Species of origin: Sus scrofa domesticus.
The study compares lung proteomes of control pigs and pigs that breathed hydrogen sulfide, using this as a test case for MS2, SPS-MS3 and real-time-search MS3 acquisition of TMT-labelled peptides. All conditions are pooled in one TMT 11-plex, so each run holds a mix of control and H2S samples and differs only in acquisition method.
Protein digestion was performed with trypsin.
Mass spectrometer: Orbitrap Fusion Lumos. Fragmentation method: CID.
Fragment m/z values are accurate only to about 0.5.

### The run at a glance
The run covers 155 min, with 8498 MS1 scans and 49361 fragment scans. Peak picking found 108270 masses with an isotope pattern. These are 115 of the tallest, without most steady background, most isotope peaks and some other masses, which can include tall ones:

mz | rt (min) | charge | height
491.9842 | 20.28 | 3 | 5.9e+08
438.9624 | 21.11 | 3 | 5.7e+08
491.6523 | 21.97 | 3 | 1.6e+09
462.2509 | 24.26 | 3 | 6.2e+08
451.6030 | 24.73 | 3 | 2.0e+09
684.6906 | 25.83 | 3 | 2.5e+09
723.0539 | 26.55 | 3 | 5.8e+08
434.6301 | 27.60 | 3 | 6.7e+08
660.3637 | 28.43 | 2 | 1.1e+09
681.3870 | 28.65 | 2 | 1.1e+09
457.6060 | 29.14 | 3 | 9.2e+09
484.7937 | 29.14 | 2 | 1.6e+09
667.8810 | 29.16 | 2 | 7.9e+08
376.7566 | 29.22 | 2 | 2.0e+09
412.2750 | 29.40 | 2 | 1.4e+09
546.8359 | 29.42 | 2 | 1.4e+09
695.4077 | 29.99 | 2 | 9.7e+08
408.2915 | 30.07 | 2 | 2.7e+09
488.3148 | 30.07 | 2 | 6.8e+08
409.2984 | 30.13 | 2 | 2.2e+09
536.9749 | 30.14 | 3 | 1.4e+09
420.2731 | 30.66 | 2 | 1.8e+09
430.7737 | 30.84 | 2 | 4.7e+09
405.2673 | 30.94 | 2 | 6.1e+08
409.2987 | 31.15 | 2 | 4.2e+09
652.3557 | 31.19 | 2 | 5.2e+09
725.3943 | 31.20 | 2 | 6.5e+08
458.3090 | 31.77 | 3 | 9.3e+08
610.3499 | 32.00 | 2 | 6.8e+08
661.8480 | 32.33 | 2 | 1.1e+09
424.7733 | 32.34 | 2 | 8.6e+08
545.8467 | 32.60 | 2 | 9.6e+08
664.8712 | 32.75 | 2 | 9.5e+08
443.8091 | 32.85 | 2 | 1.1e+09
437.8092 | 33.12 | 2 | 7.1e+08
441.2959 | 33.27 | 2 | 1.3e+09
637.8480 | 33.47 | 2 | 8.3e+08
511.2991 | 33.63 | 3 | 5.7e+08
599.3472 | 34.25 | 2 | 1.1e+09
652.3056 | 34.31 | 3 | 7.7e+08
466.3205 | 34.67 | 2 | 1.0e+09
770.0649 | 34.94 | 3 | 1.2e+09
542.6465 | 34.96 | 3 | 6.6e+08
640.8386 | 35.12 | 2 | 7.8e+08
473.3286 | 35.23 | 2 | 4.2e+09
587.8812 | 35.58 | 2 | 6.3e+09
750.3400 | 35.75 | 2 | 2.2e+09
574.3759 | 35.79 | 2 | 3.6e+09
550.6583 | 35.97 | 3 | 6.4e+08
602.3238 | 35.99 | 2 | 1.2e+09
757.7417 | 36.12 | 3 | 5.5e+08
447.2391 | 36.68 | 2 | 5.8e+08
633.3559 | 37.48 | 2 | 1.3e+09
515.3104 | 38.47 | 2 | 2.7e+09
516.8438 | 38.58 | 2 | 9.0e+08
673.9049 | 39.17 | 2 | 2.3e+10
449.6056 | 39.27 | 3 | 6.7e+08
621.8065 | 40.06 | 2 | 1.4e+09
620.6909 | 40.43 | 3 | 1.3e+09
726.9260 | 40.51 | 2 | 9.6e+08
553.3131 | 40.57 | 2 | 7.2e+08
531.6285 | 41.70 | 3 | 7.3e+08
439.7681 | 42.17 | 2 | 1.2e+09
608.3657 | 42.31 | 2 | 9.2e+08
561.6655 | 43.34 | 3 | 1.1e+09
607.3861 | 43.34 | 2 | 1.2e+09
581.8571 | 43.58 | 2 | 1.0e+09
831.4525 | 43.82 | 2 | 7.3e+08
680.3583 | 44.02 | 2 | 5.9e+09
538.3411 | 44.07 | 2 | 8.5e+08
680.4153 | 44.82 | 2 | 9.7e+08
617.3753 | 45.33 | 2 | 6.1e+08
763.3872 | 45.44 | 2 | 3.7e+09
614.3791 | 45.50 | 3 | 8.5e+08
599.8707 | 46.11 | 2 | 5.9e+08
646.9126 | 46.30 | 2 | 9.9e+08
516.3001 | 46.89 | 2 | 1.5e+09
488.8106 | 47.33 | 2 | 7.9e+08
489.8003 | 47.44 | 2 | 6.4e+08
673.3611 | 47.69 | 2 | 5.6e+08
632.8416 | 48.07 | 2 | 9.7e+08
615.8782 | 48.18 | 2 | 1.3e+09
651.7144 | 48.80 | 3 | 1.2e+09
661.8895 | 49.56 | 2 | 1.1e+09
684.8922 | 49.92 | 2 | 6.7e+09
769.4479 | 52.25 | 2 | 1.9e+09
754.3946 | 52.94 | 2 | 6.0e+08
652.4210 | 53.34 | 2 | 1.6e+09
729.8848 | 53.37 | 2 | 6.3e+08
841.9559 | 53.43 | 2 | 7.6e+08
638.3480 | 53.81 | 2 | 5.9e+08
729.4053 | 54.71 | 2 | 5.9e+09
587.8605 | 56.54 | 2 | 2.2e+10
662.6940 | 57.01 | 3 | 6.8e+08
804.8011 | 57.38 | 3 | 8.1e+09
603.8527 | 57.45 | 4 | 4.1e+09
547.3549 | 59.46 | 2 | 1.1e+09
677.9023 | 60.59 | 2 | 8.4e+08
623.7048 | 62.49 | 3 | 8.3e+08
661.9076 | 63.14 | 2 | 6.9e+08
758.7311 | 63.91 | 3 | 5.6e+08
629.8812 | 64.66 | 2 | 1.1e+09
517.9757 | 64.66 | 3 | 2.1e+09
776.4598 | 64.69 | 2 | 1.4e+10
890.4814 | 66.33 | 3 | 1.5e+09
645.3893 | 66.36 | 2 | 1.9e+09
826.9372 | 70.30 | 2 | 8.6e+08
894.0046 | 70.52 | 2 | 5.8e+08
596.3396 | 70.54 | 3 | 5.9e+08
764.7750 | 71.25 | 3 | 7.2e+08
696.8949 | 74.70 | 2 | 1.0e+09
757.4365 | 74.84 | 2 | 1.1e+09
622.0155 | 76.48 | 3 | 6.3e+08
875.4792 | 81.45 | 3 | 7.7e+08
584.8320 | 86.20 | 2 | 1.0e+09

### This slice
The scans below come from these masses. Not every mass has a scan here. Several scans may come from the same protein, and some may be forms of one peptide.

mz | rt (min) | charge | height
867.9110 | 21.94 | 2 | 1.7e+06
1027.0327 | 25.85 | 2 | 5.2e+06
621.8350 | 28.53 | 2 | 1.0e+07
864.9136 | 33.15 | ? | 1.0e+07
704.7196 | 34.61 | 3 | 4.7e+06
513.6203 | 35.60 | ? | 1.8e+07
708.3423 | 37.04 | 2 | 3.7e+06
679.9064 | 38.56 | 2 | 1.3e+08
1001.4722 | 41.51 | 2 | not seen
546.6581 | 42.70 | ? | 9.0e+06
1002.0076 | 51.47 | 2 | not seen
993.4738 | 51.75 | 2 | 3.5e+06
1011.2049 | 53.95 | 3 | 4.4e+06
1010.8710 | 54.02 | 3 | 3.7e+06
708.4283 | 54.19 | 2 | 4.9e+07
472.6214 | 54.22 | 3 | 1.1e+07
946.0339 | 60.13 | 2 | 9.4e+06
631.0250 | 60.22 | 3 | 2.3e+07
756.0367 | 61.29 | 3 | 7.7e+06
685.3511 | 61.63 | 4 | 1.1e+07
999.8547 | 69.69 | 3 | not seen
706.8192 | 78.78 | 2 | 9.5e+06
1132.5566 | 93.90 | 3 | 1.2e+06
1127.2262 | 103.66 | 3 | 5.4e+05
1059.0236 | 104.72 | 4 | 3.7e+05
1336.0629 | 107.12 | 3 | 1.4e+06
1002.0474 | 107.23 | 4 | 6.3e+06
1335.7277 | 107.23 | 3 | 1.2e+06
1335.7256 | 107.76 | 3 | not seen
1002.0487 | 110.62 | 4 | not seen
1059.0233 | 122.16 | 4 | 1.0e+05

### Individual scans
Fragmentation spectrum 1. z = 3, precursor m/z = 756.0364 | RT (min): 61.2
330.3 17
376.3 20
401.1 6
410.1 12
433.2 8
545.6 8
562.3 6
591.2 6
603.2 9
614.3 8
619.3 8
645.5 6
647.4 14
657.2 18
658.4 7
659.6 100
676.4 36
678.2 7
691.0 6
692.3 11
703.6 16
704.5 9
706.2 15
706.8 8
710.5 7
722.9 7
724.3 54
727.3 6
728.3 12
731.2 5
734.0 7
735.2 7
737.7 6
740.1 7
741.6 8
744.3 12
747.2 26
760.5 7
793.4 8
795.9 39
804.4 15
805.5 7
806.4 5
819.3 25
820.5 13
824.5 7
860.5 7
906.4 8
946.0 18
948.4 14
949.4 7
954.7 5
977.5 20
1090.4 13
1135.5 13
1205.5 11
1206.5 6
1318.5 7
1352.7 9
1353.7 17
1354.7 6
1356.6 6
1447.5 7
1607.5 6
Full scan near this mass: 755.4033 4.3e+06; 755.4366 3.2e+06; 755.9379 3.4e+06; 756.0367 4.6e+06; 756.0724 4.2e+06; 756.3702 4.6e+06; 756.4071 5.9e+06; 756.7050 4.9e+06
What each peak is:
mz,ion
330.3,y4 2+
376.3,y1
433.2,y2
545.6,b8 2+
562.3,y3
591.2,b3
603.2,b9 2+
645.5,y9 2+
659.6,b10 2+
706.2,b4
724.3,b11 2+
731.2,y11 2+
804.4,b12 2+
819.3,y5
820.5,y5 isotope
946.0,b15 2+
948.4,y6
949.4,y6 isotope
977.5,b7
1090.4,b8
1205.5,b9
1206.5,b9 isotope
1318.5,b10
Top hit: [TMT6plex]-M[Oxidation]DVDVGDIDIEC[Carbamidomethyl]PEGK[TMT6plex]
ID confidence: 0.99
Alternative assignments: none found
Source protein: AHNAK nucleoprotein (AHNAK, A0ABB5UP96)

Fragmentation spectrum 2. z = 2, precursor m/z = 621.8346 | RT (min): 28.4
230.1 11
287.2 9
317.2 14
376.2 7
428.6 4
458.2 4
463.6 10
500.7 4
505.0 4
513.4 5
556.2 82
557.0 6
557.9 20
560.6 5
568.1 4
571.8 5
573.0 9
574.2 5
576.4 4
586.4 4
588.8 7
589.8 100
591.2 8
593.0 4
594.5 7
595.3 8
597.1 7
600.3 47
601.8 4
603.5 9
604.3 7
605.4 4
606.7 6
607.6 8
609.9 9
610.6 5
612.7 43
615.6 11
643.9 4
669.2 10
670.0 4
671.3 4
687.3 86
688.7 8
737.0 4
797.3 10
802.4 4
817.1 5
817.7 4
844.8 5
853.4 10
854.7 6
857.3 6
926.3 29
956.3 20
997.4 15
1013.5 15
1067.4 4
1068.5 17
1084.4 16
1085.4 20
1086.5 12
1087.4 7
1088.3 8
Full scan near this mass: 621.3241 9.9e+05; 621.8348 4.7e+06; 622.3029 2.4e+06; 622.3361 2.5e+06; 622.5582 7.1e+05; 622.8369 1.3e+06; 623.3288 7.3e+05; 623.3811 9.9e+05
What each peak is:
mz,ion
287.2,b1
317.2,y3
556.2,b4
557.0,b4 isotope
612.7,p-H2O 2+
669.2,b5 or y6-H2O
687.3,y6
797.3,b6
802.4,y7
926.3,b7
956.3,y9
997.4,b8
1068.5,b9
Top hit: [TMT6plex]-GPGDLQEAAR
ID confidence: 0.99
Alternative assignments: none found
Source protein: Starch-binding domain-containing protein 1 (STBD1, A0A8D1BG41)

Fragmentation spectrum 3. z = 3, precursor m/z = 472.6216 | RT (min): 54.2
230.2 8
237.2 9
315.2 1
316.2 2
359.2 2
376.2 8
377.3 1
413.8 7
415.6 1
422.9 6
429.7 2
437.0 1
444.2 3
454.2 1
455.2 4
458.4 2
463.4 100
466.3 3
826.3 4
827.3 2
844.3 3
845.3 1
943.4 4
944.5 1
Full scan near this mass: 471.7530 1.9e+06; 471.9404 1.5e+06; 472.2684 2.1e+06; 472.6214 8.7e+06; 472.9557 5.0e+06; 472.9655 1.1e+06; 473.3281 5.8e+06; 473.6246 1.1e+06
What each peak is:
mz,ion
237.2,y2 2+
376.2,y1
377.3,y1 isotope
413.8,b6-H2O 2+
422.9,b6 2+
455.2,y2-H2O
463.4,b7-H2O 2+
826.3,b6-H2O
827.3,b6-H2O isotope
844.3,b6
845.3,b6 isotope
943.4,b7
944.5,b7 isotope
Top hit: [TMT6plex]-GDIDITVPK[TMT6plex]
ID confidence: 0.90
Alternative assignments: none found
Source protein: AHNAK nucleoprotein (AHNAK, A0ABB5UP96)

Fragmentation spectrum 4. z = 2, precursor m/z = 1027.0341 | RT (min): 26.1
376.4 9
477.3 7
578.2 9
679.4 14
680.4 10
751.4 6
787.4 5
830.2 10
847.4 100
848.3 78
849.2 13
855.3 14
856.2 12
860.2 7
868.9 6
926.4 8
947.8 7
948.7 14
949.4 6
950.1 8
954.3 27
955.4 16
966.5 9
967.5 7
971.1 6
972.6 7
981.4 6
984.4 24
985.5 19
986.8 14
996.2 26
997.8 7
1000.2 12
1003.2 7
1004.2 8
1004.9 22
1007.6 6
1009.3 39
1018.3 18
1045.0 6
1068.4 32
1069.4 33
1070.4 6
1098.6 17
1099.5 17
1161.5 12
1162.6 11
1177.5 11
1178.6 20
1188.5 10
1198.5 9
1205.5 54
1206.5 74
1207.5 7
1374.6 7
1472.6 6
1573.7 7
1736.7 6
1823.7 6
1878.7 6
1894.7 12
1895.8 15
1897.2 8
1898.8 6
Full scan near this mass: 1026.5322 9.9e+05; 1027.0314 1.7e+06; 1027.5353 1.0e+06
What each peak is:
mz,ion
376.4,y1
477.3,y2
578.2,y3
679.4,y4
787.4,y12 2+
847.4,y6
855.3,b5
868.9,y13 2+
926.4,a6
954.3,b6
955.4,b6 isotope
966.5,y7-H2O
984.4,y7
985.5,y7 isotope
1069.4,b7
1070.4,b7 isotope
1099.5,y8
1188.5,b8-H2O
1198.5,y9
1206.5,b8
1207.5,b8 isotope
1374.6,b10
1472.6,y11
1573.7,y12
1736.7,y13
Top hit: [TMT6plex]-SYTC[Carbamidomethyl]NVN[Deamidated]HPATTTK[TMT6plex]
ID confidence: 0.40
Alternative assignments: [TMT6plex]-SYTC[Carbamidomethyl]NVNHPATTTK[TMT6plex] isolated at M+1 (confidence 0.40); [TMT6plex]-SYTC[Carbamidomethyl]N[Deamidated]VNHPATTTK[TMT6plex] (confidence 0.10)
A deamidated peptide is hard to tell from a heavier isotope of the unmodified one.
Source protein: IgG heavy chain (IGHG, L8AXK3)

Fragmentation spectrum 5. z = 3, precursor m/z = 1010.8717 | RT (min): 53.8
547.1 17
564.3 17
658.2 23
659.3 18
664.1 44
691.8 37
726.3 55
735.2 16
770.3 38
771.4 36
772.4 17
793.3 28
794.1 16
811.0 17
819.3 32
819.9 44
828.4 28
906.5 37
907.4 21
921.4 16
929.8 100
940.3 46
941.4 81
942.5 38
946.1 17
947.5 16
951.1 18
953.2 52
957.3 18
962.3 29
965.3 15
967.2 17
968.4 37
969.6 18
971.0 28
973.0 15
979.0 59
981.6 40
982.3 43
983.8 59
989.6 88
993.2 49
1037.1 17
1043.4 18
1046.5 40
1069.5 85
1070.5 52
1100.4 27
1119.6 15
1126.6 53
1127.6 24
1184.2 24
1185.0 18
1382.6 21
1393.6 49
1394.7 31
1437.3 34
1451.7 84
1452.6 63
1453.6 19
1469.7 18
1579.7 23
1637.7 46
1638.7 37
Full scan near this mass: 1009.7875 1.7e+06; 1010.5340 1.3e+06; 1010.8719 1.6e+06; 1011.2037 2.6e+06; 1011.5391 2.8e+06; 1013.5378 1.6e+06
What each peak is:
mz,ion
658.2,b5
691.8,y12 2+
726.3,y13 2+
735.2,y21 3+
793.3,y6
794.1,y6 isotope
819.9,y15 2+
828.4,b7
906.5,y7
907.4,y7 isotope
941.4,b8
942.5,b8 isotope
953.2,y18 2+
973.0,y19-NH3 2+ or y19-H2O 2+
981.6,y19 2+
1043.4,y8
1069.5,b9
1070.5,b9 isotope
1100.4,y9
1119.6,b22 2+
1126.6,b10
1127.6,b10 isotope
1184.2,b23 2+
1382.6,y12
1393.6,b13
1394.7,b13 isotope
1451.7,y13
1452.6,y13 isotope
1579.7,b15
1637.7,y15
1638.7,y15 isotope
Top hit: [TMT6plex]-GEGGQIGLQGPGLSVS[Dehydrated]GPQGHLESGSGK[TMT6plex]
ID confidence: 0.60
Alternative assignments: [TMT6plex]-GEGGQIGLQGPGLS[Dehydrated]VSGPQGHLESGSGK[TMT6plex] (confidence 0.30)
Too few site-determining ions to place the modification firmly.
Source protein: AHNAK nucleoprotein (AHNAK, A0ABB5UP96)

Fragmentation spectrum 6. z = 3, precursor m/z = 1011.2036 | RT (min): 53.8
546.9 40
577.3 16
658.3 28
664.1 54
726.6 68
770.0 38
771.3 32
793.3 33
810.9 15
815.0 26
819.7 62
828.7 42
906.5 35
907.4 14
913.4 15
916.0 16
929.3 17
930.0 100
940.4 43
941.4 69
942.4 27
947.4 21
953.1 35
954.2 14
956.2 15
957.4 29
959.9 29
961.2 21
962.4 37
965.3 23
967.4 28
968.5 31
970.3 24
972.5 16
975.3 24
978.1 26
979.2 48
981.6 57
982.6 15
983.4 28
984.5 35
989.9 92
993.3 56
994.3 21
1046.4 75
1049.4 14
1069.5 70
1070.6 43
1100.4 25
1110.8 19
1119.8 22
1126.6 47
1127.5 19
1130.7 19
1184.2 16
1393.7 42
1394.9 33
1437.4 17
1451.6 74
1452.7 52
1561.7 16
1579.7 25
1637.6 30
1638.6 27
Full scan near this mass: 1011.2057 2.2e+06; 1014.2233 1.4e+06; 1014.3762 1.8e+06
What each peak is:
mz,ion
546.9,y15 3+
577.3,y4
658.3,b5
771.3,b6
793.3,y6
810.9,y15-H2O 2+
819.7,y15 2+
906.5,y7
907.4,y7 isotope
913.4,a8
916.0,y27 3+
941.4,b8
942.4,b8 isotope
957.4,b19-H2O 2+
1046.4,y20 2+
1069.5,b9
1070.6,b9 isotope
1100.4,y9
1126.6,b10
1127.5,b10 isotope
1393.7,b13
1452.7,y13
1579.7,b15
Top hit: [TMT6plex]-GEGGQIGLQGPGLSVSGPQ[Ammonia-loss]GHLESGSGK[TMT6plex]
ID confidence: 0.35
Alternative assignments: none found
Source protein: AHNAK nucleoprotein (AHNAK, A0ABB5UP96), if the peptide is right

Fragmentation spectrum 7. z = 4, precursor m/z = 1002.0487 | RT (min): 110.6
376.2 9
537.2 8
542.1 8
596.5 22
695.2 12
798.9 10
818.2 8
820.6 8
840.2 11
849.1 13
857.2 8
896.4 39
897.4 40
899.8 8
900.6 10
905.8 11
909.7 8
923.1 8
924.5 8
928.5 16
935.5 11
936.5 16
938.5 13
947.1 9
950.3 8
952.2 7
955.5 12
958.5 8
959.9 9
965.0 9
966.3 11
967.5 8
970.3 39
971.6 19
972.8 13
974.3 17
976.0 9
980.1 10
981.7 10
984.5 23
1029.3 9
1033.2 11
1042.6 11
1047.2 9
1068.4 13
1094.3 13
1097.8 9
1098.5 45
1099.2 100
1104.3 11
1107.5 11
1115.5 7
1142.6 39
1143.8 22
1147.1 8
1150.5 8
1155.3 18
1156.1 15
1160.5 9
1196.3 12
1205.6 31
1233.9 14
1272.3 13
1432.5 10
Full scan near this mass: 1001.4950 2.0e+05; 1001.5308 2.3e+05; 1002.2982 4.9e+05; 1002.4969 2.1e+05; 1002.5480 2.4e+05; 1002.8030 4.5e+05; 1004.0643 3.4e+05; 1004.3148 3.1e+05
What each peak is:
mz,ion
376.2,y1
899.8,y15 2+
928.5,b8
974.3,y7
1098.5,y20 2+
1104.3,b22 2+
1142.6,b10
1155.3,y21 2+
1205.6,y22 2+
1432.5,y27 2+
Top hit: [TMT6plex]-GEGAGIDVTLPAGEVTLPGVSGDISLPEVALEGLEGK[TMT6plex]
ID confidence: 0.90
Alternative assignments: none found
Source protein: AHNAK nucleoprotein (AHNAK, A0ABB5UP96)

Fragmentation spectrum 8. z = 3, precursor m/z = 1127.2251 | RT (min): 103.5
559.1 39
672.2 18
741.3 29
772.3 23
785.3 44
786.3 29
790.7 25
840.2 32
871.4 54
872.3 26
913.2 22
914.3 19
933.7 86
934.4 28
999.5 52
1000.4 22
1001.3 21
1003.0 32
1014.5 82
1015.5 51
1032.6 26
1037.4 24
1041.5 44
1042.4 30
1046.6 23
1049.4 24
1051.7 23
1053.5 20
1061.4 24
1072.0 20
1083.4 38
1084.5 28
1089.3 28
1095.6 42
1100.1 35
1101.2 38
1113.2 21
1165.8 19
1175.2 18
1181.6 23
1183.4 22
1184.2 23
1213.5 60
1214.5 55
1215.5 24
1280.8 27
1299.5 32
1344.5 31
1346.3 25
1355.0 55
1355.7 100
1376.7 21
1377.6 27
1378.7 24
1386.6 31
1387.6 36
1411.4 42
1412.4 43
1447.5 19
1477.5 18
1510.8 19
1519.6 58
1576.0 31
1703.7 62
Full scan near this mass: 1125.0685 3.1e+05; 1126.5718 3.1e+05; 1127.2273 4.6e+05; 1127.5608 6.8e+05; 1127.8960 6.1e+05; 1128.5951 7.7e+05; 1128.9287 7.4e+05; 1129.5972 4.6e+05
What each peak is:
mz,ion
559.1,y5
672.2,y6
772.3,b5
785.3,y7
871.4,b6 or y16 2+
933.7,b15 2+
999.5,b8
1000.4,b8 isotope
1014.5,y9
1015.5,y9 isotope
1041.5,b17 2+
1183.4,b20 2+
1213.5,b10
1214.5,b10 isotope
1299.5,y12
1355.0,b23 2+
1376.7,b11
1386.6,y13
1411.4,b24 2+
Top hit: [TMT6plex]-EGDQIVGATIYFDNLQSGEVTQLLNTMGH
ID confidence: 0.99
Alternative assignments: none found
Source protein: AHNAK nucleoprotein (AHNAK, A0ABB5UP96)

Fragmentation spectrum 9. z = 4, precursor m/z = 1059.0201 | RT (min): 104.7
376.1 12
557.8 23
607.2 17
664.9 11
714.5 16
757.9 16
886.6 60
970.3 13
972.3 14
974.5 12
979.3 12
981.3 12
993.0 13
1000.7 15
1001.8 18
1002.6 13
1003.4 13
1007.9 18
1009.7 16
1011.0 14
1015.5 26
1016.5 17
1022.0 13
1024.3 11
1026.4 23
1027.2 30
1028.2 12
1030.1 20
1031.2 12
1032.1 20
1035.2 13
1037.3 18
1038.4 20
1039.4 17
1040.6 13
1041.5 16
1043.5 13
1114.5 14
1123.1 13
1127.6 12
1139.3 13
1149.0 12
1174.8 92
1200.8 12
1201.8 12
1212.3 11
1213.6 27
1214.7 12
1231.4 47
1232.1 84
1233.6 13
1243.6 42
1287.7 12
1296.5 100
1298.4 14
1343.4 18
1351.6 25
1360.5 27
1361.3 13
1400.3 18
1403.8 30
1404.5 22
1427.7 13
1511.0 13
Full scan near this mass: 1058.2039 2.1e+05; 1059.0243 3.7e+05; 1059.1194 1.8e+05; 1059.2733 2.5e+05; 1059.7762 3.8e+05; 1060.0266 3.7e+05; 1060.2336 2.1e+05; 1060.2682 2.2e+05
What each peak is:
mz,ion
886.6,b14 2+
1015.5,b7
1016.5,b7 isotope
1114.5,b8
1174.8,y20 2+
1213.6,b9
1214.7,b9 isotope
1231.4,y21 2+
1243.6,b20 2+
1296.5,y22 2+
1360.5,y23 2+
1403.8,y24 2+
1427.7,b11
1511.0,y26 2+
Top hit: [TMT6plex]-TPQVTC[Carbamidomethyl]VVVDVSQENPEVQFSWYVDGVEVHTAQTR
ID confidence: 0.85
Alternative assignments: none found
Source protein: a variant or close relative of IgG heavy chain (IGHG, L8AXK3)

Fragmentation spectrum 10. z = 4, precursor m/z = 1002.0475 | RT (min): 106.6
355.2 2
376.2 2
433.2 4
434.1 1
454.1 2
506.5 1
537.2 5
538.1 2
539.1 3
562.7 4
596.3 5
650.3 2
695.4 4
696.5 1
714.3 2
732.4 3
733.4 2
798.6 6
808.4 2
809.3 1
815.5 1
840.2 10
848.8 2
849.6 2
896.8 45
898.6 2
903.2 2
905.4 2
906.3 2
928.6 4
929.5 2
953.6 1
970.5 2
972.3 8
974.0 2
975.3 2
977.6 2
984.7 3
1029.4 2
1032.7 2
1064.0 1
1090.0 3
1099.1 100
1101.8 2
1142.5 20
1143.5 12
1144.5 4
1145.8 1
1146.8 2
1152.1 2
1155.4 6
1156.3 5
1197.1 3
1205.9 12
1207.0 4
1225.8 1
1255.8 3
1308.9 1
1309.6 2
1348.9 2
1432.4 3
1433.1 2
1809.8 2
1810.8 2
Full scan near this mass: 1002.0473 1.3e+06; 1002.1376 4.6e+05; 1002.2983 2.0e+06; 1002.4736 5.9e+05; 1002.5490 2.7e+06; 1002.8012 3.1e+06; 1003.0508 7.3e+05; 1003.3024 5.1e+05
Same precursor as scan 7, but 4 min earlier. Shared peaks include scan 7's b10, y1, y21 2+, y22 2+ and y27 2+.
What each peak is:
mz,ion
376.2,y1
433.2,y2
434.1,y2 isotope
732.4,y5
733.4,y5 isotope
840.2,b16-H2O 2+
972.3,y17 2+
1142.5,b10
1143.5,b10 isotope
1155.4,y21 2+
1205.9,y22 2+
1432.4,y27 2+
Top hit: [TMT6plex]-GEGAGIDVTLPAGEVTLPGVSGDISLPEVALEGLEGK[TMT6plex]
ID confidence: 0.90
Alternative assignments: none found
Source protein: AHNAK nucleoprotein (AHNAK, A0ABB5UP96)

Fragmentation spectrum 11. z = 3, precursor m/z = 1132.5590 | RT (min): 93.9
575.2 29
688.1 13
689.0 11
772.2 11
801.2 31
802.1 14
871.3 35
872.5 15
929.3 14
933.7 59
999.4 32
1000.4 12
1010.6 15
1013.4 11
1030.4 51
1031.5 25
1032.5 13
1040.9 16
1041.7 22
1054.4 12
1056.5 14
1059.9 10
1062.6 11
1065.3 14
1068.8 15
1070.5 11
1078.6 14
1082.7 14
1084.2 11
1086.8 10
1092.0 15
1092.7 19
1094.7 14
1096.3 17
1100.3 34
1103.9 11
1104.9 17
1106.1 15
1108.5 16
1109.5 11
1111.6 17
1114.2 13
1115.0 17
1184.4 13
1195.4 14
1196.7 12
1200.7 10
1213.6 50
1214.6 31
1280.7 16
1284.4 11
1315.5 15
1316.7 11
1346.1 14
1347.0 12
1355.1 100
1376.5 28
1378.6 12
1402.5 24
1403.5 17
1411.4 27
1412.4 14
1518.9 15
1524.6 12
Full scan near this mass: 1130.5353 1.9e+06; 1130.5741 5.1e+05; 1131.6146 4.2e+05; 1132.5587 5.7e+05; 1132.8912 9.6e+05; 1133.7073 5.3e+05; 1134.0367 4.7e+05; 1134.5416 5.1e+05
Against scan 8, the neutral mass is about 16.00 Da heavier. Shared peaks include that scan's b5, b8, b10, b11, b15 2+, b23 2+ and b24 2+. Moved by the same mass: that scan's y5 to 575.2, y6 to 688.1, y7 to 801.2, y9 to 1030.4, y12 to 1315.5.
What each peak is:
mz,ion
575.2,y5
688.1,y6
772.2,b5
801.2,y7
802.1,y7 isotope
871.3,b6
872.5,b6 isotope
929.3,y8
933.7,b15 2+
999.4,b8
1000.4,b8 isotope
1010.6,y18 2+
1013.4,y9-NH3
1030.4,y9
1031.5,y9 isotope
1040.9,b17 2+
1092.0,y19 2+
1100.3,b9
1195.4,b10-H2O
1213.6,b10
1214.6,b10 isotope
1315.5,y12
1316.7,y12 isotope
1355.1,b23 2+
1376.5,b11
1402.5,y13
1403.5,y13 isotope
1411.4,b24 2+
1518.9,b26 2+
Top hit: [TMT6plex]-EGDQIVGATIYFDNLQSGEVTQLLNTM[Oxidation]GH
ID confidence: 0.99
Alternative assignments: none found
Source protein: AHNAK nucleoprotein (AHNAK, A0ABB5UP96)

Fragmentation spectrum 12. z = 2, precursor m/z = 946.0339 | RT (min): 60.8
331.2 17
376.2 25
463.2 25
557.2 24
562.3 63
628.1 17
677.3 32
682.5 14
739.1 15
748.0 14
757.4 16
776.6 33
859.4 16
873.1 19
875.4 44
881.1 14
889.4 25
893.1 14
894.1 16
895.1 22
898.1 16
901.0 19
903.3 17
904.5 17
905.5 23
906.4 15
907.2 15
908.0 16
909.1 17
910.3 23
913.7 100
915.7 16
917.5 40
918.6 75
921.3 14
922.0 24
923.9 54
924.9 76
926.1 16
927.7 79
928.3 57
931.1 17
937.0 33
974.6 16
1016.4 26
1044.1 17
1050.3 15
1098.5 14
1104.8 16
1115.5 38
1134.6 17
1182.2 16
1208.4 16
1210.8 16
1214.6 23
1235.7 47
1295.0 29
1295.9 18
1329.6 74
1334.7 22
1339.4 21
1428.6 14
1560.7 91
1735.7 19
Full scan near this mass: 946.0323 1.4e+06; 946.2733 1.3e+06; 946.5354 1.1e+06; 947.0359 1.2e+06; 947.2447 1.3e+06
What each peak is:
mz,ion
331.2,b1
376.2,y1
463.2,y2
557.2,b3
562.3,y3
677.3,y4
757.4,b5
776.6,y5
875.4,y6
889.4,a6
917.5,b6
937.0,p-H2O 2+
974.6,y7
1016.4,b7
1115.5,b8
1134.6,y8
1214.6,b9
1235.7,y9
1329.6,b10
1334.7,y10
1428.6,b11
1560.7,y12
Top hit: [TMT6plex]-TPEVTC[Carbamidomethyl]VVVDVSK[TMT6plex]
ID confidence: 0.99
Alternative assignments: none found
Source protein: IgG heavy chain (IGHG, L8AXK3)

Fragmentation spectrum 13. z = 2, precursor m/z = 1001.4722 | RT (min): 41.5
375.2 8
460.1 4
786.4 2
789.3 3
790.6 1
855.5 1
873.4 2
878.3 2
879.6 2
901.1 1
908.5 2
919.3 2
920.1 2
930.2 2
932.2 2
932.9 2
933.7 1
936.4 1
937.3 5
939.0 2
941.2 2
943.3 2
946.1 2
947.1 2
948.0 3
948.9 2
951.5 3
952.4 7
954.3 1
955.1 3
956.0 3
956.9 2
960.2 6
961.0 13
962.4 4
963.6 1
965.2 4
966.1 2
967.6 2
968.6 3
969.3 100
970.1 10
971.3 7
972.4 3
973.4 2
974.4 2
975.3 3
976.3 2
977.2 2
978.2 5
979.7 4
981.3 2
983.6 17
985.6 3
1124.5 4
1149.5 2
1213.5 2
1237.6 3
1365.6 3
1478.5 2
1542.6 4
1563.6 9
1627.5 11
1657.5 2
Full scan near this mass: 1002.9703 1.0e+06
What each peak is:
mz,ion
375.2,y3
460.1,b2
789.3,b5
873.4,b6-NH3
878.3,y7
943.3,b7-H2O
1124.5,b8
1213.5,y10
1237.6,b9
1365.6,b10
1542.6,y13
1627.5,b12
Top hit: [TMT6plex]-DDSQNTAYLQM[Oxidation]DSLR
ID confidence: 0.90
Alternative assignments: none found
Source protein: IgG heavy chain (IGHG, L8AXK3)

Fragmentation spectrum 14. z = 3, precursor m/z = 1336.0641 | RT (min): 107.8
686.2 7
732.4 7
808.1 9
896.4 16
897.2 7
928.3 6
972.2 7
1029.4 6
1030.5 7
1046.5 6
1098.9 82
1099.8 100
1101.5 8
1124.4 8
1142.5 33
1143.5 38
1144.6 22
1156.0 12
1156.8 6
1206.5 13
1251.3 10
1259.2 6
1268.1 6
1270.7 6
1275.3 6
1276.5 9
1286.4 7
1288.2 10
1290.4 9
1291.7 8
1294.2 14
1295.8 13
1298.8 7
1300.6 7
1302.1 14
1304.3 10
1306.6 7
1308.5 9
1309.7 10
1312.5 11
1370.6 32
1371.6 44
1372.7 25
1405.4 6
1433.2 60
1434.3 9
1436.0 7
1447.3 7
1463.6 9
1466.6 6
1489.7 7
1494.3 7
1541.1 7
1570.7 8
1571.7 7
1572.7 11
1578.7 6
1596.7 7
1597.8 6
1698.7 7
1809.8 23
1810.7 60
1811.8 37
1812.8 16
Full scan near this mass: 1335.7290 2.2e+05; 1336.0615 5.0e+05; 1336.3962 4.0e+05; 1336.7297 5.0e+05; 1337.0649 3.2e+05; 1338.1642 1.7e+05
What each peak is:
mz,ion
732.4,y5
928.3,b8
972.2,y17 2+
1029.4,b9
1098.9,y20 2+
1124.4,b10-H2O
1142.5,b10
1370.6,y11
1466.6,y12-NH3
1570.7,y13
1571.7,y13 isotope
1572.7,b31 2+
1809.8,b17
Top hit: [TMT6plex]-GEGAGIDVTLPAGEVTLPGVSGDISLPEVALEGLEGK[TMT6plex] isolated at M+1
ID confidence: 0.60
Alternative assignments: none found
Source protein: AHNAK nucleoprotein (AHNAK, A0ABB5UP96), if the peptide is right

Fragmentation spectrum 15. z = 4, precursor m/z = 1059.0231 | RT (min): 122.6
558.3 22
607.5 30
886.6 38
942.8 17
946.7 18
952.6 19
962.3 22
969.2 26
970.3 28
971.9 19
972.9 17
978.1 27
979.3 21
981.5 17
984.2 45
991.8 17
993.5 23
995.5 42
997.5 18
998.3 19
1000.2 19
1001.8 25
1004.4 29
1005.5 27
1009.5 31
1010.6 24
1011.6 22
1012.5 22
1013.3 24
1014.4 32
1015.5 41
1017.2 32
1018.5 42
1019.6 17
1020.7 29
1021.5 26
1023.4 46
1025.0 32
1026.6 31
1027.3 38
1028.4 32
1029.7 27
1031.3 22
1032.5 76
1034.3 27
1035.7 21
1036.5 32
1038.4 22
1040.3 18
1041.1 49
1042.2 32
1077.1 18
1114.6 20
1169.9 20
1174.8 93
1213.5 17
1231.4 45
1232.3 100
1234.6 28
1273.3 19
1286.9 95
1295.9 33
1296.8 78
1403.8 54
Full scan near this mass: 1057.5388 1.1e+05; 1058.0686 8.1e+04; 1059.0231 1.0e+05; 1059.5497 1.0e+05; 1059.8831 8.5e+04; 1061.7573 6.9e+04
The same precursor as scan 9, but 18 min later. The peaks in common include scan 9's b7, b8, y20 2+, y21 2+ and y24 2+.
What each peak is:
mz,ion
969.2,y25 3+
997.5,b7-H2O
1015.5,b7
1114.6,b8
1174.8,y20 2+
1231.4,y21 2+
1234.6,b20-H2O 2+
1403.8,y24 2+
Top hit: [TMT6plex]-TPQVTC[Carbamidomethyl]VVVDVSQENPEVQFSWYVDGVEVHTAQTR
ID confidence: 0.75
Alternative assignments: none found
Source protein: a variant or close relative of IgG heavy chain (IGHG, L8AXK3), if the peptide is right

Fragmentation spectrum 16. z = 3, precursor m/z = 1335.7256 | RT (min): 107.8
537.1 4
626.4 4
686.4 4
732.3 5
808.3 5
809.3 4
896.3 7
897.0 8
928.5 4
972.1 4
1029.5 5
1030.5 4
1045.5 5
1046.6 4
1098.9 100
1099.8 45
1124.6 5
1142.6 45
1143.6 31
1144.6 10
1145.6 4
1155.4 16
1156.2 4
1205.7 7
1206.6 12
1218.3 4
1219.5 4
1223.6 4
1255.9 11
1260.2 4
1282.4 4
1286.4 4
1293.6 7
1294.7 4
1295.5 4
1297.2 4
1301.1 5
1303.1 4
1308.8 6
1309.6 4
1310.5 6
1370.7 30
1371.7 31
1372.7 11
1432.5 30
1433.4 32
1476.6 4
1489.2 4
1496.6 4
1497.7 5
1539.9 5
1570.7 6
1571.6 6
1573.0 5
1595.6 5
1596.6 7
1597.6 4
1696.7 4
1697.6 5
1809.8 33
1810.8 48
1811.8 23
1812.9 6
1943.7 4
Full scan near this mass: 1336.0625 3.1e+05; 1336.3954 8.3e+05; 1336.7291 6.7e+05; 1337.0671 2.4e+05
Same neutral mass as scan 10, in a different charge state. Recurring here: that scan's b10, y5, y17 2+, y21 2+, y22 2+ and y27 2+.
What each peak is:
mz,ion
732.3,y5
972.1,y17 2+
1029.5,b9
1030.5,b9 isotope
1045.5,y8
1046.6,y8 isotope
1098.9,y20 2+
1124.6,b10-H2O
1142.6,b10
1143.6,b10 isotope
1155.4,y21 2+
1205.7,y22 2+
1218.3,b24 2+
1370.7,y11
1371.7,y11 isotope
1432.5,y27 2+
1496.6,b14
1497.7,b14 isotope
1570.7,y13
1571.6,y13 isotope
1573.0,b31 2+
1595.6,b15
1696.7,b16
1809.8,b17
Top hit: [TMT6plex]-GEGAGIDVTLPAGEVTLPGVSGDISLPEVALEGLEGK[TMT6plex]
ID confidence: 0.90
Alternative assignments: none found
Source protein: AHNAK nucleoprotein (AHNAK, A0ABB5UP96)

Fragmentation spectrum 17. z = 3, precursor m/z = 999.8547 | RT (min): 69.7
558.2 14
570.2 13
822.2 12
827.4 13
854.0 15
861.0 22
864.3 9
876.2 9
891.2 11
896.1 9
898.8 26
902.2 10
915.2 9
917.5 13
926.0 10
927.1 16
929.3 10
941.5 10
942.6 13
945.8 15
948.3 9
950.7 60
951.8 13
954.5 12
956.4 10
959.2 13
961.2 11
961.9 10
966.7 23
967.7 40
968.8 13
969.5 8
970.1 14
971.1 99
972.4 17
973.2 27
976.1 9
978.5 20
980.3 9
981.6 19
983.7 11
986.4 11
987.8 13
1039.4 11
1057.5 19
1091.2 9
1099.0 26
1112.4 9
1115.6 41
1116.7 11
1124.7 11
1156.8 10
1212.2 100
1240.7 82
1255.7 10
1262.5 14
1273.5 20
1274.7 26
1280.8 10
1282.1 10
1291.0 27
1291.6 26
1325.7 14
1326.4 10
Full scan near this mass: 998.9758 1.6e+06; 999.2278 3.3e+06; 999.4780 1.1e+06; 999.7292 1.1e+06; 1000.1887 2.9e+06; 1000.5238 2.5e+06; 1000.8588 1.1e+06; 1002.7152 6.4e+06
What each peak is:
mz,ion
570.2,y3
950.7,y27 3+
971.1,y17 2+
986.4,b10
1057.5,b11
1099.0,y20 2+
1115.6,y8
1116.7,y8 isotope
1212.2,y22 2+
1240.7,y23 2+
1273.5,y10
Top hit: FGVLTGPEGQAPEAGLTVSAPDFSVGHK[TMT6plex]
ID confidence: 0.90
Alternative assignments: none found
Source protein: AHNAK nucleoprotein (AHNAK, A0ABB5UP96)

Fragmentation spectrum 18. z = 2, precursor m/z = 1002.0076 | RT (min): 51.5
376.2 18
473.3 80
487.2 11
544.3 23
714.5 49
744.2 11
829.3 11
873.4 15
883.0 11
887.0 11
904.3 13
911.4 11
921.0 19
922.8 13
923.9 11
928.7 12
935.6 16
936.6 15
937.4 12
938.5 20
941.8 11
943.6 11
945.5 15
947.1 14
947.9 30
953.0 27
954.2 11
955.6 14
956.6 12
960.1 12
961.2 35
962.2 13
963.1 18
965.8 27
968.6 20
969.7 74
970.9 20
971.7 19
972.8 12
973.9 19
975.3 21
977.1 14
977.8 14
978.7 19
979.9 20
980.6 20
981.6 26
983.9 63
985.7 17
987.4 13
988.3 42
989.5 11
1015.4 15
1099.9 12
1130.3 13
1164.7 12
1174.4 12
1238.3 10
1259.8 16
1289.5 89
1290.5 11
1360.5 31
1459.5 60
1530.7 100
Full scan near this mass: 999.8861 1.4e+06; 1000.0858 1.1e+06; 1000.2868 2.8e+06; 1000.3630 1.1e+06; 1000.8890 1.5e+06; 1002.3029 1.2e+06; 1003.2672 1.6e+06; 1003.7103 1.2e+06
What each peak is:
mz,ion
376.2,y1
473.3,y2
487.2,b3
544.3,y3
714.5,y5
744.2,b5
873.4,b6
988.3,b7
989.5,b7 isotope
1015.4,y7
1174.4,b8
1289.5,b9
1290.5,b9 isotope
1360.5,b10
1459.5,b11
1530.7,b12
Top hit: [TMT6plex]-AGEQEEDWDAVAPK[TMT6plex]
ID confidence: 0.99
Alternative assignments: none found
Source protein: 18S rRNA (pseudouridine(1248)-N1)-methyltransferase (EMG1, A0A4X1UWG9)

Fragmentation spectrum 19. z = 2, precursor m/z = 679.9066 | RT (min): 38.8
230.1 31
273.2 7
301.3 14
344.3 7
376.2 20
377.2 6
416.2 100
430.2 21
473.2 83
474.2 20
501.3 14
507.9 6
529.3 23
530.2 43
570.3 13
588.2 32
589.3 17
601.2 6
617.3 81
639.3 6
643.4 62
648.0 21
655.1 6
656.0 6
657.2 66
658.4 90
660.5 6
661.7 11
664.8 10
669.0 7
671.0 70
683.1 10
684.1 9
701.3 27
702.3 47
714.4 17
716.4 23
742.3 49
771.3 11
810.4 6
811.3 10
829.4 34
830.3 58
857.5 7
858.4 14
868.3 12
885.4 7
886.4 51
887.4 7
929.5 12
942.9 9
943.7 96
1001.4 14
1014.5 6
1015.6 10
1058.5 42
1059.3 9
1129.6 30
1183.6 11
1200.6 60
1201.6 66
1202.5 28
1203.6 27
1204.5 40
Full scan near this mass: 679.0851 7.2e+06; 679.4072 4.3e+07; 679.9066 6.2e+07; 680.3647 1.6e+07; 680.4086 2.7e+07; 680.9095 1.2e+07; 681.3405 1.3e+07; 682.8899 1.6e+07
What each peak is:
mz,ion
273.2,a1
376.2,y1
377.2,y1 isotope
416.2,b2
473.2,y2
474.2,y2 isotope
501.3,a3
529.3,b3
530.2,y3
617.3,y4
643.4,b4
671.0,p-H2O 2+
714.4,a5
716.4,y5
742.3,b5
811.3,b6-H2O
829.4,b6
830.3,y6
858.4,a7
868.3,b7-H2O
886.4,b7
887.4,b7 isotope
943.7,y7
1058.5,y8
Top hit: [TMT6plex]-ADINVSGPK[TMT6plex]
ID confidence: 0.99
Alternative assignments: none found
Source protein: AHNAK nucleoprotein (AHNAK, A0ABB5UP96)

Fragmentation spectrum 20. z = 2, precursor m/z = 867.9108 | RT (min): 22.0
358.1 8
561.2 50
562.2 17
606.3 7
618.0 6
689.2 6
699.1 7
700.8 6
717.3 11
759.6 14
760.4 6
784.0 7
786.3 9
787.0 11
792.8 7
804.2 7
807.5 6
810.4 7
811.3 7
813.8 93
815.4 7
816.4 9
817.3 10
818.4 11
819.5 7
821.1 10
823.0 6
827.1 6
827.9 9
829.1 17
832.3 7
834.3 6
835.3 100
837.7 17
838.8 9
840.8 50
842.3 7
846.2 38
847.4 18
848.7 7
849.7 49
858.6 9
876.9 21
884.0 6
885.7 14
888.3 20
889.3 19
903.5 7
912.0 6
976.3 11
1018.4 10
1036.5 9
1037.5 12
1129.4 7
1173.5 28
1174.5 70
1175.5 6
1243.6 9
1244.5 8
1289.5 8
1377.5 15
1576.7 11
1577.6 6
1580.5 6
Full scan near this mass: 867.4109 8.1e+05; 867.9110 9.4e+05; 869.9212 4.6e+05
What each peak is:
mz,ion
561.2,b3
562.2,b3 isotope
689.2,a5
717.3,b5
818.4,a6
846.2,b6
858.6,p-H2O 2+
888.3,y9
903.5,b7
1173.5,y12
1243.6,b11
1244.5,b11 isotope
Top hit: [TMT6plex]-SEDGVEGGPGETQSR isolated at M+1
ID confidence: 0.45
Alternative assignments: none found
Source protein: AHNAK nucleoprotein (AHNAK, A0ABB5UP96), if the peptide is right

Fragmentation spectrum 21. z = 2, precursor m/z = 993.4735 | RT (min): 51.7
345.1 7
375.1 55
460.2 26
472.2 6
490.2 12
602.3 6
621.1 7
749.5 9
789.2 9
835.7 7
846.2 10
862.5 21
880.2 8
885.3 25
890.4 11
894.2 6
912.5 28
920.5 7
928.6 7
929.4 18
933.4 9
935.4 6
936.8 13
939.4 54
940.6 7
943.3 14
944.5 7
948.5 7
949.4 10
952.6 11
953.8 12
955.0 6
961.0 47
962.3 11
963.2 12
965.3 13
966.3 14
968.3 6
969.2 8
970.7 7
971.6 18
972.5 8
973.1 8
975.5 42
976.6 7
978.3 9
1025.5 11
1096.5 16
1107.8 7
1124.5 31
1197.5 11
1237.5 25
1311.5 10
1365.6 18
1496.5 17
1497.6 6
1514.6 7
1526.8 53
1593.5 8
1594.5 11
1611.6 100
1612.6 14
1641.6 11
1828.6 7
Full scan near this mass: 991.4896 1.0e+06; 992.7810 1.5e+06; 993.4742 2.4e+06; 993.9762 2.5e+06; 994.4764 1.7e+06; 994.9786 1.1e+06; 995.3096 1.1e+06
Compared with scan 13, this peptide measures about 16.00 Da lighter. The peaks in common include scan 13's b2, b5, b8, b9, b10 and y3. Moved by the same mass: that scan's b12 to 1611.6, y7 to 862.5, y10 to 1197.5, y13 to 1526.8.
What each peak is:
mz,ion
345.1,b1
375.1,y3
460.2,b2
472.2,y4-H2O
490.2,y4
621.1,y5
749.5,y6
789.2,b5
862.5,y7
890.4,b6
933.4,a7
943.3,b7-H2O
1025.5,y8
1096.5,y9
1124.5,b8
1197.5,y10
1237.5,b9
1311.5,y11
1365.6,b10
1496.5,b11
1497.6,b11 isotope
1526.8,y13
1593.5,b12-H2O
1594.5,b12-NH3
1611.6,b12
1612.6,b12 isotope
1641.6,y14
Top hit: [TMT6plex]-DDSQNTAYLQMDSLR
ID confidence: 0.99
Alternative assignments: none found
Source protein: IgG heavy chain (IGHG, L8AXK3)

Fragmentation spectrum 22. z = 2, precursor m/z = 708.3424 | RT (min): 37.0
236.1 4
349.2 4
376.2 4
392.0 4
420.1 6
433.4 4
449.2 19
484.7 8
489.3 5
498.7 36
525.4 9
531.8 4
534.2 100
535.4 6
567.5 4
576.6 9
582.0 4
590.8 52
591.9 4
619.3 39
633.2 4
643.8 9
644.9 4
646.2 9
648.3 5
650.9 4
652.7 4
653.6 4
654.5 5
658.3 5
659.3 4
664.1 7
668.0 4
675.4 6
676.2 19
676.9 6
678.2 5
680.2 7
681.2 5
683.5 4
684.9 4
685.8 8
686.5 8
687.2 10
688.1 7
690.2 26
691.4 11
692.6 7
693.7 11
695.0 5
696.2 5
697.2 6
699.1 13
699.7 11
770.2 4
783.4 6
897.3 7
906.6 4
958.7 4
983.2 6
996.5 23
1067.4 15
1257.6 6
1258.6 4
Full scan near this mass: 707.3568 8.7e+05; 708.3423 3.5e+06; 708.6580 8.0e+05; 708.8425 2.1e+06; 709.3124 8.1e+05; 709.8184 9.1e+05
What each peak is:
mz,ion
236.1,y2
349.2,y3
420.1,y4
449.2,b6 2+
498.7,b7 2+
534.2,b8 2+
590.8,b9 2+
619.3,b10 2+
633.2,y6
646.2,b4
699.1,p-H2O 2+
770.2,y7
783.4,b5
897.3,b6
996.5,b7
1067.4,b8
Top hit: [TMT6plex]-DVSDHNVALGC[Carbamidomethyl]
ID confidence: 0.99
Alternative assignments: none found
Source protein: a variant or close relative of IgG heavy chain (IGHG, L8AXK3)

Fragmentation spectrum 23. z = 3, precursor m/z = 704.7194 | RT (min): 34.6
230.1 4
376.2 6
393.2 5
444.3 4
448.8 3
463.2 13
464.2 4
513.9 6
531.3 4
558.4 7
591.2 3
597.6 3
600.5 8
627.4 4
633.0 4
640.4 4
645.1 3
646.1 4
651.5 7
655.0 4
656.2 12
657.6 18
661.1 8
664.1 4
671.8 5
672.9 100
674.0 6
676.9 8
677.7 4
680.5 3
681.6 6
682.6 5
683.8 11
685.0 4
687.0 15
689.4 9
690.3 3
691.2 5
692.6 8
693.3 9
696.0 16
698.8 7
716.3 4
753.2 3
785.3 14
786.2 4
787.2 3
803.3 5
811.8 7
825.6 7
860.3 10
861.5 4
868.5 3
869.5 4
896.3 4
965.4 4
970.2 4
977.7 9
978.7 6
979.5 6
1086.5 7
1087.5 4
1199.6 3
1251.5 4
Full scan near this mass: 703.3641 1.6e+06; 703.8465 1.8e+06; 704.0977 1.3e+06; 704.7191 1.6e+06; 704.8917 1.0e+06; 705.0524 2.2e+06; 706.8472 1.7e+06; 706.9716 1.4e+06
What each peak is:
mz,ion
376.2,y1
463.2,y2
464.2,y2 isotope
558.4,b4
645.1,b5
683.8,b13-H2O 2+
693.3,b13 2+
716.3,b6
785.3,y6
786.2,y6 isotope
803.3,b7
860.3,b8
861.5,b8 isotope
1086.5,b10
1087.5,b10 isotope
1199.6,b11
Top hit: [TMT6plex]-AGSISASGPELQGAGHSK[TMT6plex]
ID confidence: 0.99
Alternative assignments: none found
Source protein: AHNAK nucleoprotein (AHNAK, A0ABB5UP96)

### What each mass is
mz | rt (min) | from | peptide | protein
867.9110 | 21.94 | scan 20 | [TMT6plex]-SEDGVEGGPGETQSR isolated at M+1 (only a guess) | AHNAK, if the peptide is right
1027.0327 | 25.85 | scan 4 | [TMT6plex]-SYTC[Carbamidomethyl]NVN[Deamidated]HPATTTK[TMT6plex] (uncertain) | IGHG
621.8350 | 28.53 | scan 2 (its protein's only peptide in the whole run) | [TMT6plex]-GPGDLQEAAR | STBD1 (rests on one peptide)
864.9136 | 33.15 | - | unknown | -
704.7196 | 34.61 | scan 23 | [TMT6plex]-AGSISASGPELQGAGHSK[TMT6plex] | AHNAK
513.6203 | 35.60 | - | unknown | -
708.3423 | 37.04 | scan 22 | [TMT6plex]-DVSDHNVALGC[Carbamidomethyl] | a variant or close relative of IGHG
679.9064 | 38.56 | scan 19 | [TMT6plex]-ADINVSGPK[TMT6plex] | AHNAK
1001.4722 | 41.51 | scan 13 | [TMT6plex]-DDSQNTAYLQM[Oxidation]DSLR | IGHG
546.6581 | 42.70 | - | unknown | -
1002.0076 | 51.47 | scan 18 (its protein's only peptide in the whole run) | [TMT6plex]-AGEQEEDWDAVAPK[TMT6plex] | EMG1 (rests on one peptide)
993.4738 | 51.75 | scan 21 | [TMT6plex]-DDSQNTAYLQMDSLR | IGHG
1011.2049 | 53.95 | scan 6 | [TMT6plex]-GEGGQIGLQGPGLSVSGPQ[Ammonia-loss]GHLESGSGK[TMT6plex] (only a guess) | AHNAK, if the peptide is right
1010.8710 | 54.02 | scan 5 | [TMT6plex]-GEGGQIGLQGPGLSVS[Dehydrated]GPQGHLESGSGK[TMT6plex] (site uncertain) | AHNAK
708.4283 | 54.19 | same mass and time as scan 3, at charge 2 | [TMT6plex]-GDIDITVPK[TMT6plex] | AHNAK
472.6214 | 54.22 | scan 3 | [TMT6plex]-GDIDITVPK[TMT6plex] | AHNAK
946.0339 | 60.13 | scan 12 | [TMT6plex]-TPEVTC[Carbamidomethyl]VVVDVSK[TMT6plex] | IGHG
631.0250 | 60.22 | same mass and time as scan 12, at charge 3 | [TMT6plex]-TPEVTC[Carbamidomethyl]VVVDVSK[TMT6plex] | IGHG
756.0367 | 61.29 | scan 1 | [TMT6plex]-M[Oxidation]DVDVGDIDIEC[Carbamidomethyl]PEGK[TMT6plex] | AHNAK
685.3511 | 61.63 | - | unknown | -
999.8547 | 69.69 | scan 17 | FGVLTGPEGQAPEAGLTVSAPDFSVGHK[TMT6plex] | AHNAK
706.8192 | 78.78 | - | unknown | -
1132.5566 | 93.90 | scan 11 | [TMT6plex]-EGDQIVGATIYFDNLQSGEVTQLLNTM[Oxidation]GH | AHNAK
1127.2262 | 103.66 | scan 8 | [TMT6plex]-EGDQIVGATIYFDNLQSGEVTQLLNTMGH | AHNAK
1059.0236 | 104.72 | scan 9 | [TMT6plex]-TPQVTC[Carbamidomethyl]VVVDVSQENPEVQFSWYVDGVEVHTAQTR | a variant or close relative of IGHG
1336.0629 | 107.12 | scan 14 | [TMT6plex]-GEGAGIDVTLPAGEVTLPGVSGDISLPEVALEGLEGK[TMT6plex] isolated at M+1 (uncertain) | AHNAK, if the peptide is right
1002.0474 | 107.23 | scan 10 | [TMT6plex]-GEGAGIDVTLPAGEVTLPGVSGDISLPEVALEGLEGK[TMT6plex] | AHNAK
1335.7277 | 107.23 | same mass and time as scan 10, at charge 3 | [TMT6plex]-GEGAGIDVTLPAGEVTLPGVSGDISLPEVALEGLEGK[TMT6plex] | AHNAK
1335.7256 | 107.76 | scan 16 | [TMT6plex]-GEGAGIDVTLPAGEVTLPGVSGDISLPEVALEGLEGK[TMT6plex] | AHNAK
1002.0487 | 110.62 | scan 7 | [TMT6plex]-GEGAGIDVTLPAGEVTLPGVSGDISLPEVALEGLEGK[TMT6plex] | AHNAK
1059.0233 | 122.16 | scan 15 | [TMT6plex]-TPQVTC[Carbamidomethyl]VVVDVSQENPEVQFSWYVDGVEVHTAQTR (uncertain) | a variant or close relative of IGHG, if the peptide is right

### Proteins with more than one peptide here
- Scans 1, 3, 5, 7, 8, 10, 11, 16, 17, 19 and 23: 8 peptides of AHNAK nucleoprotein (AHNAK, A0ABB5UP96). These scans cover residues 52-80, 224-241, 312-339, 446-482, 1747-1762, 2122-2130, 4383-4391 and 5866-5893 of its 6127 residues. Scans 6, 14 and 20 may belong here too.
- Scans 4, 9, 12, 13, 21 and 22: 5 peptides of IgG heavy chain (IGHG, L8AXK3) or of its close relatives. Scan 15 may belong here too.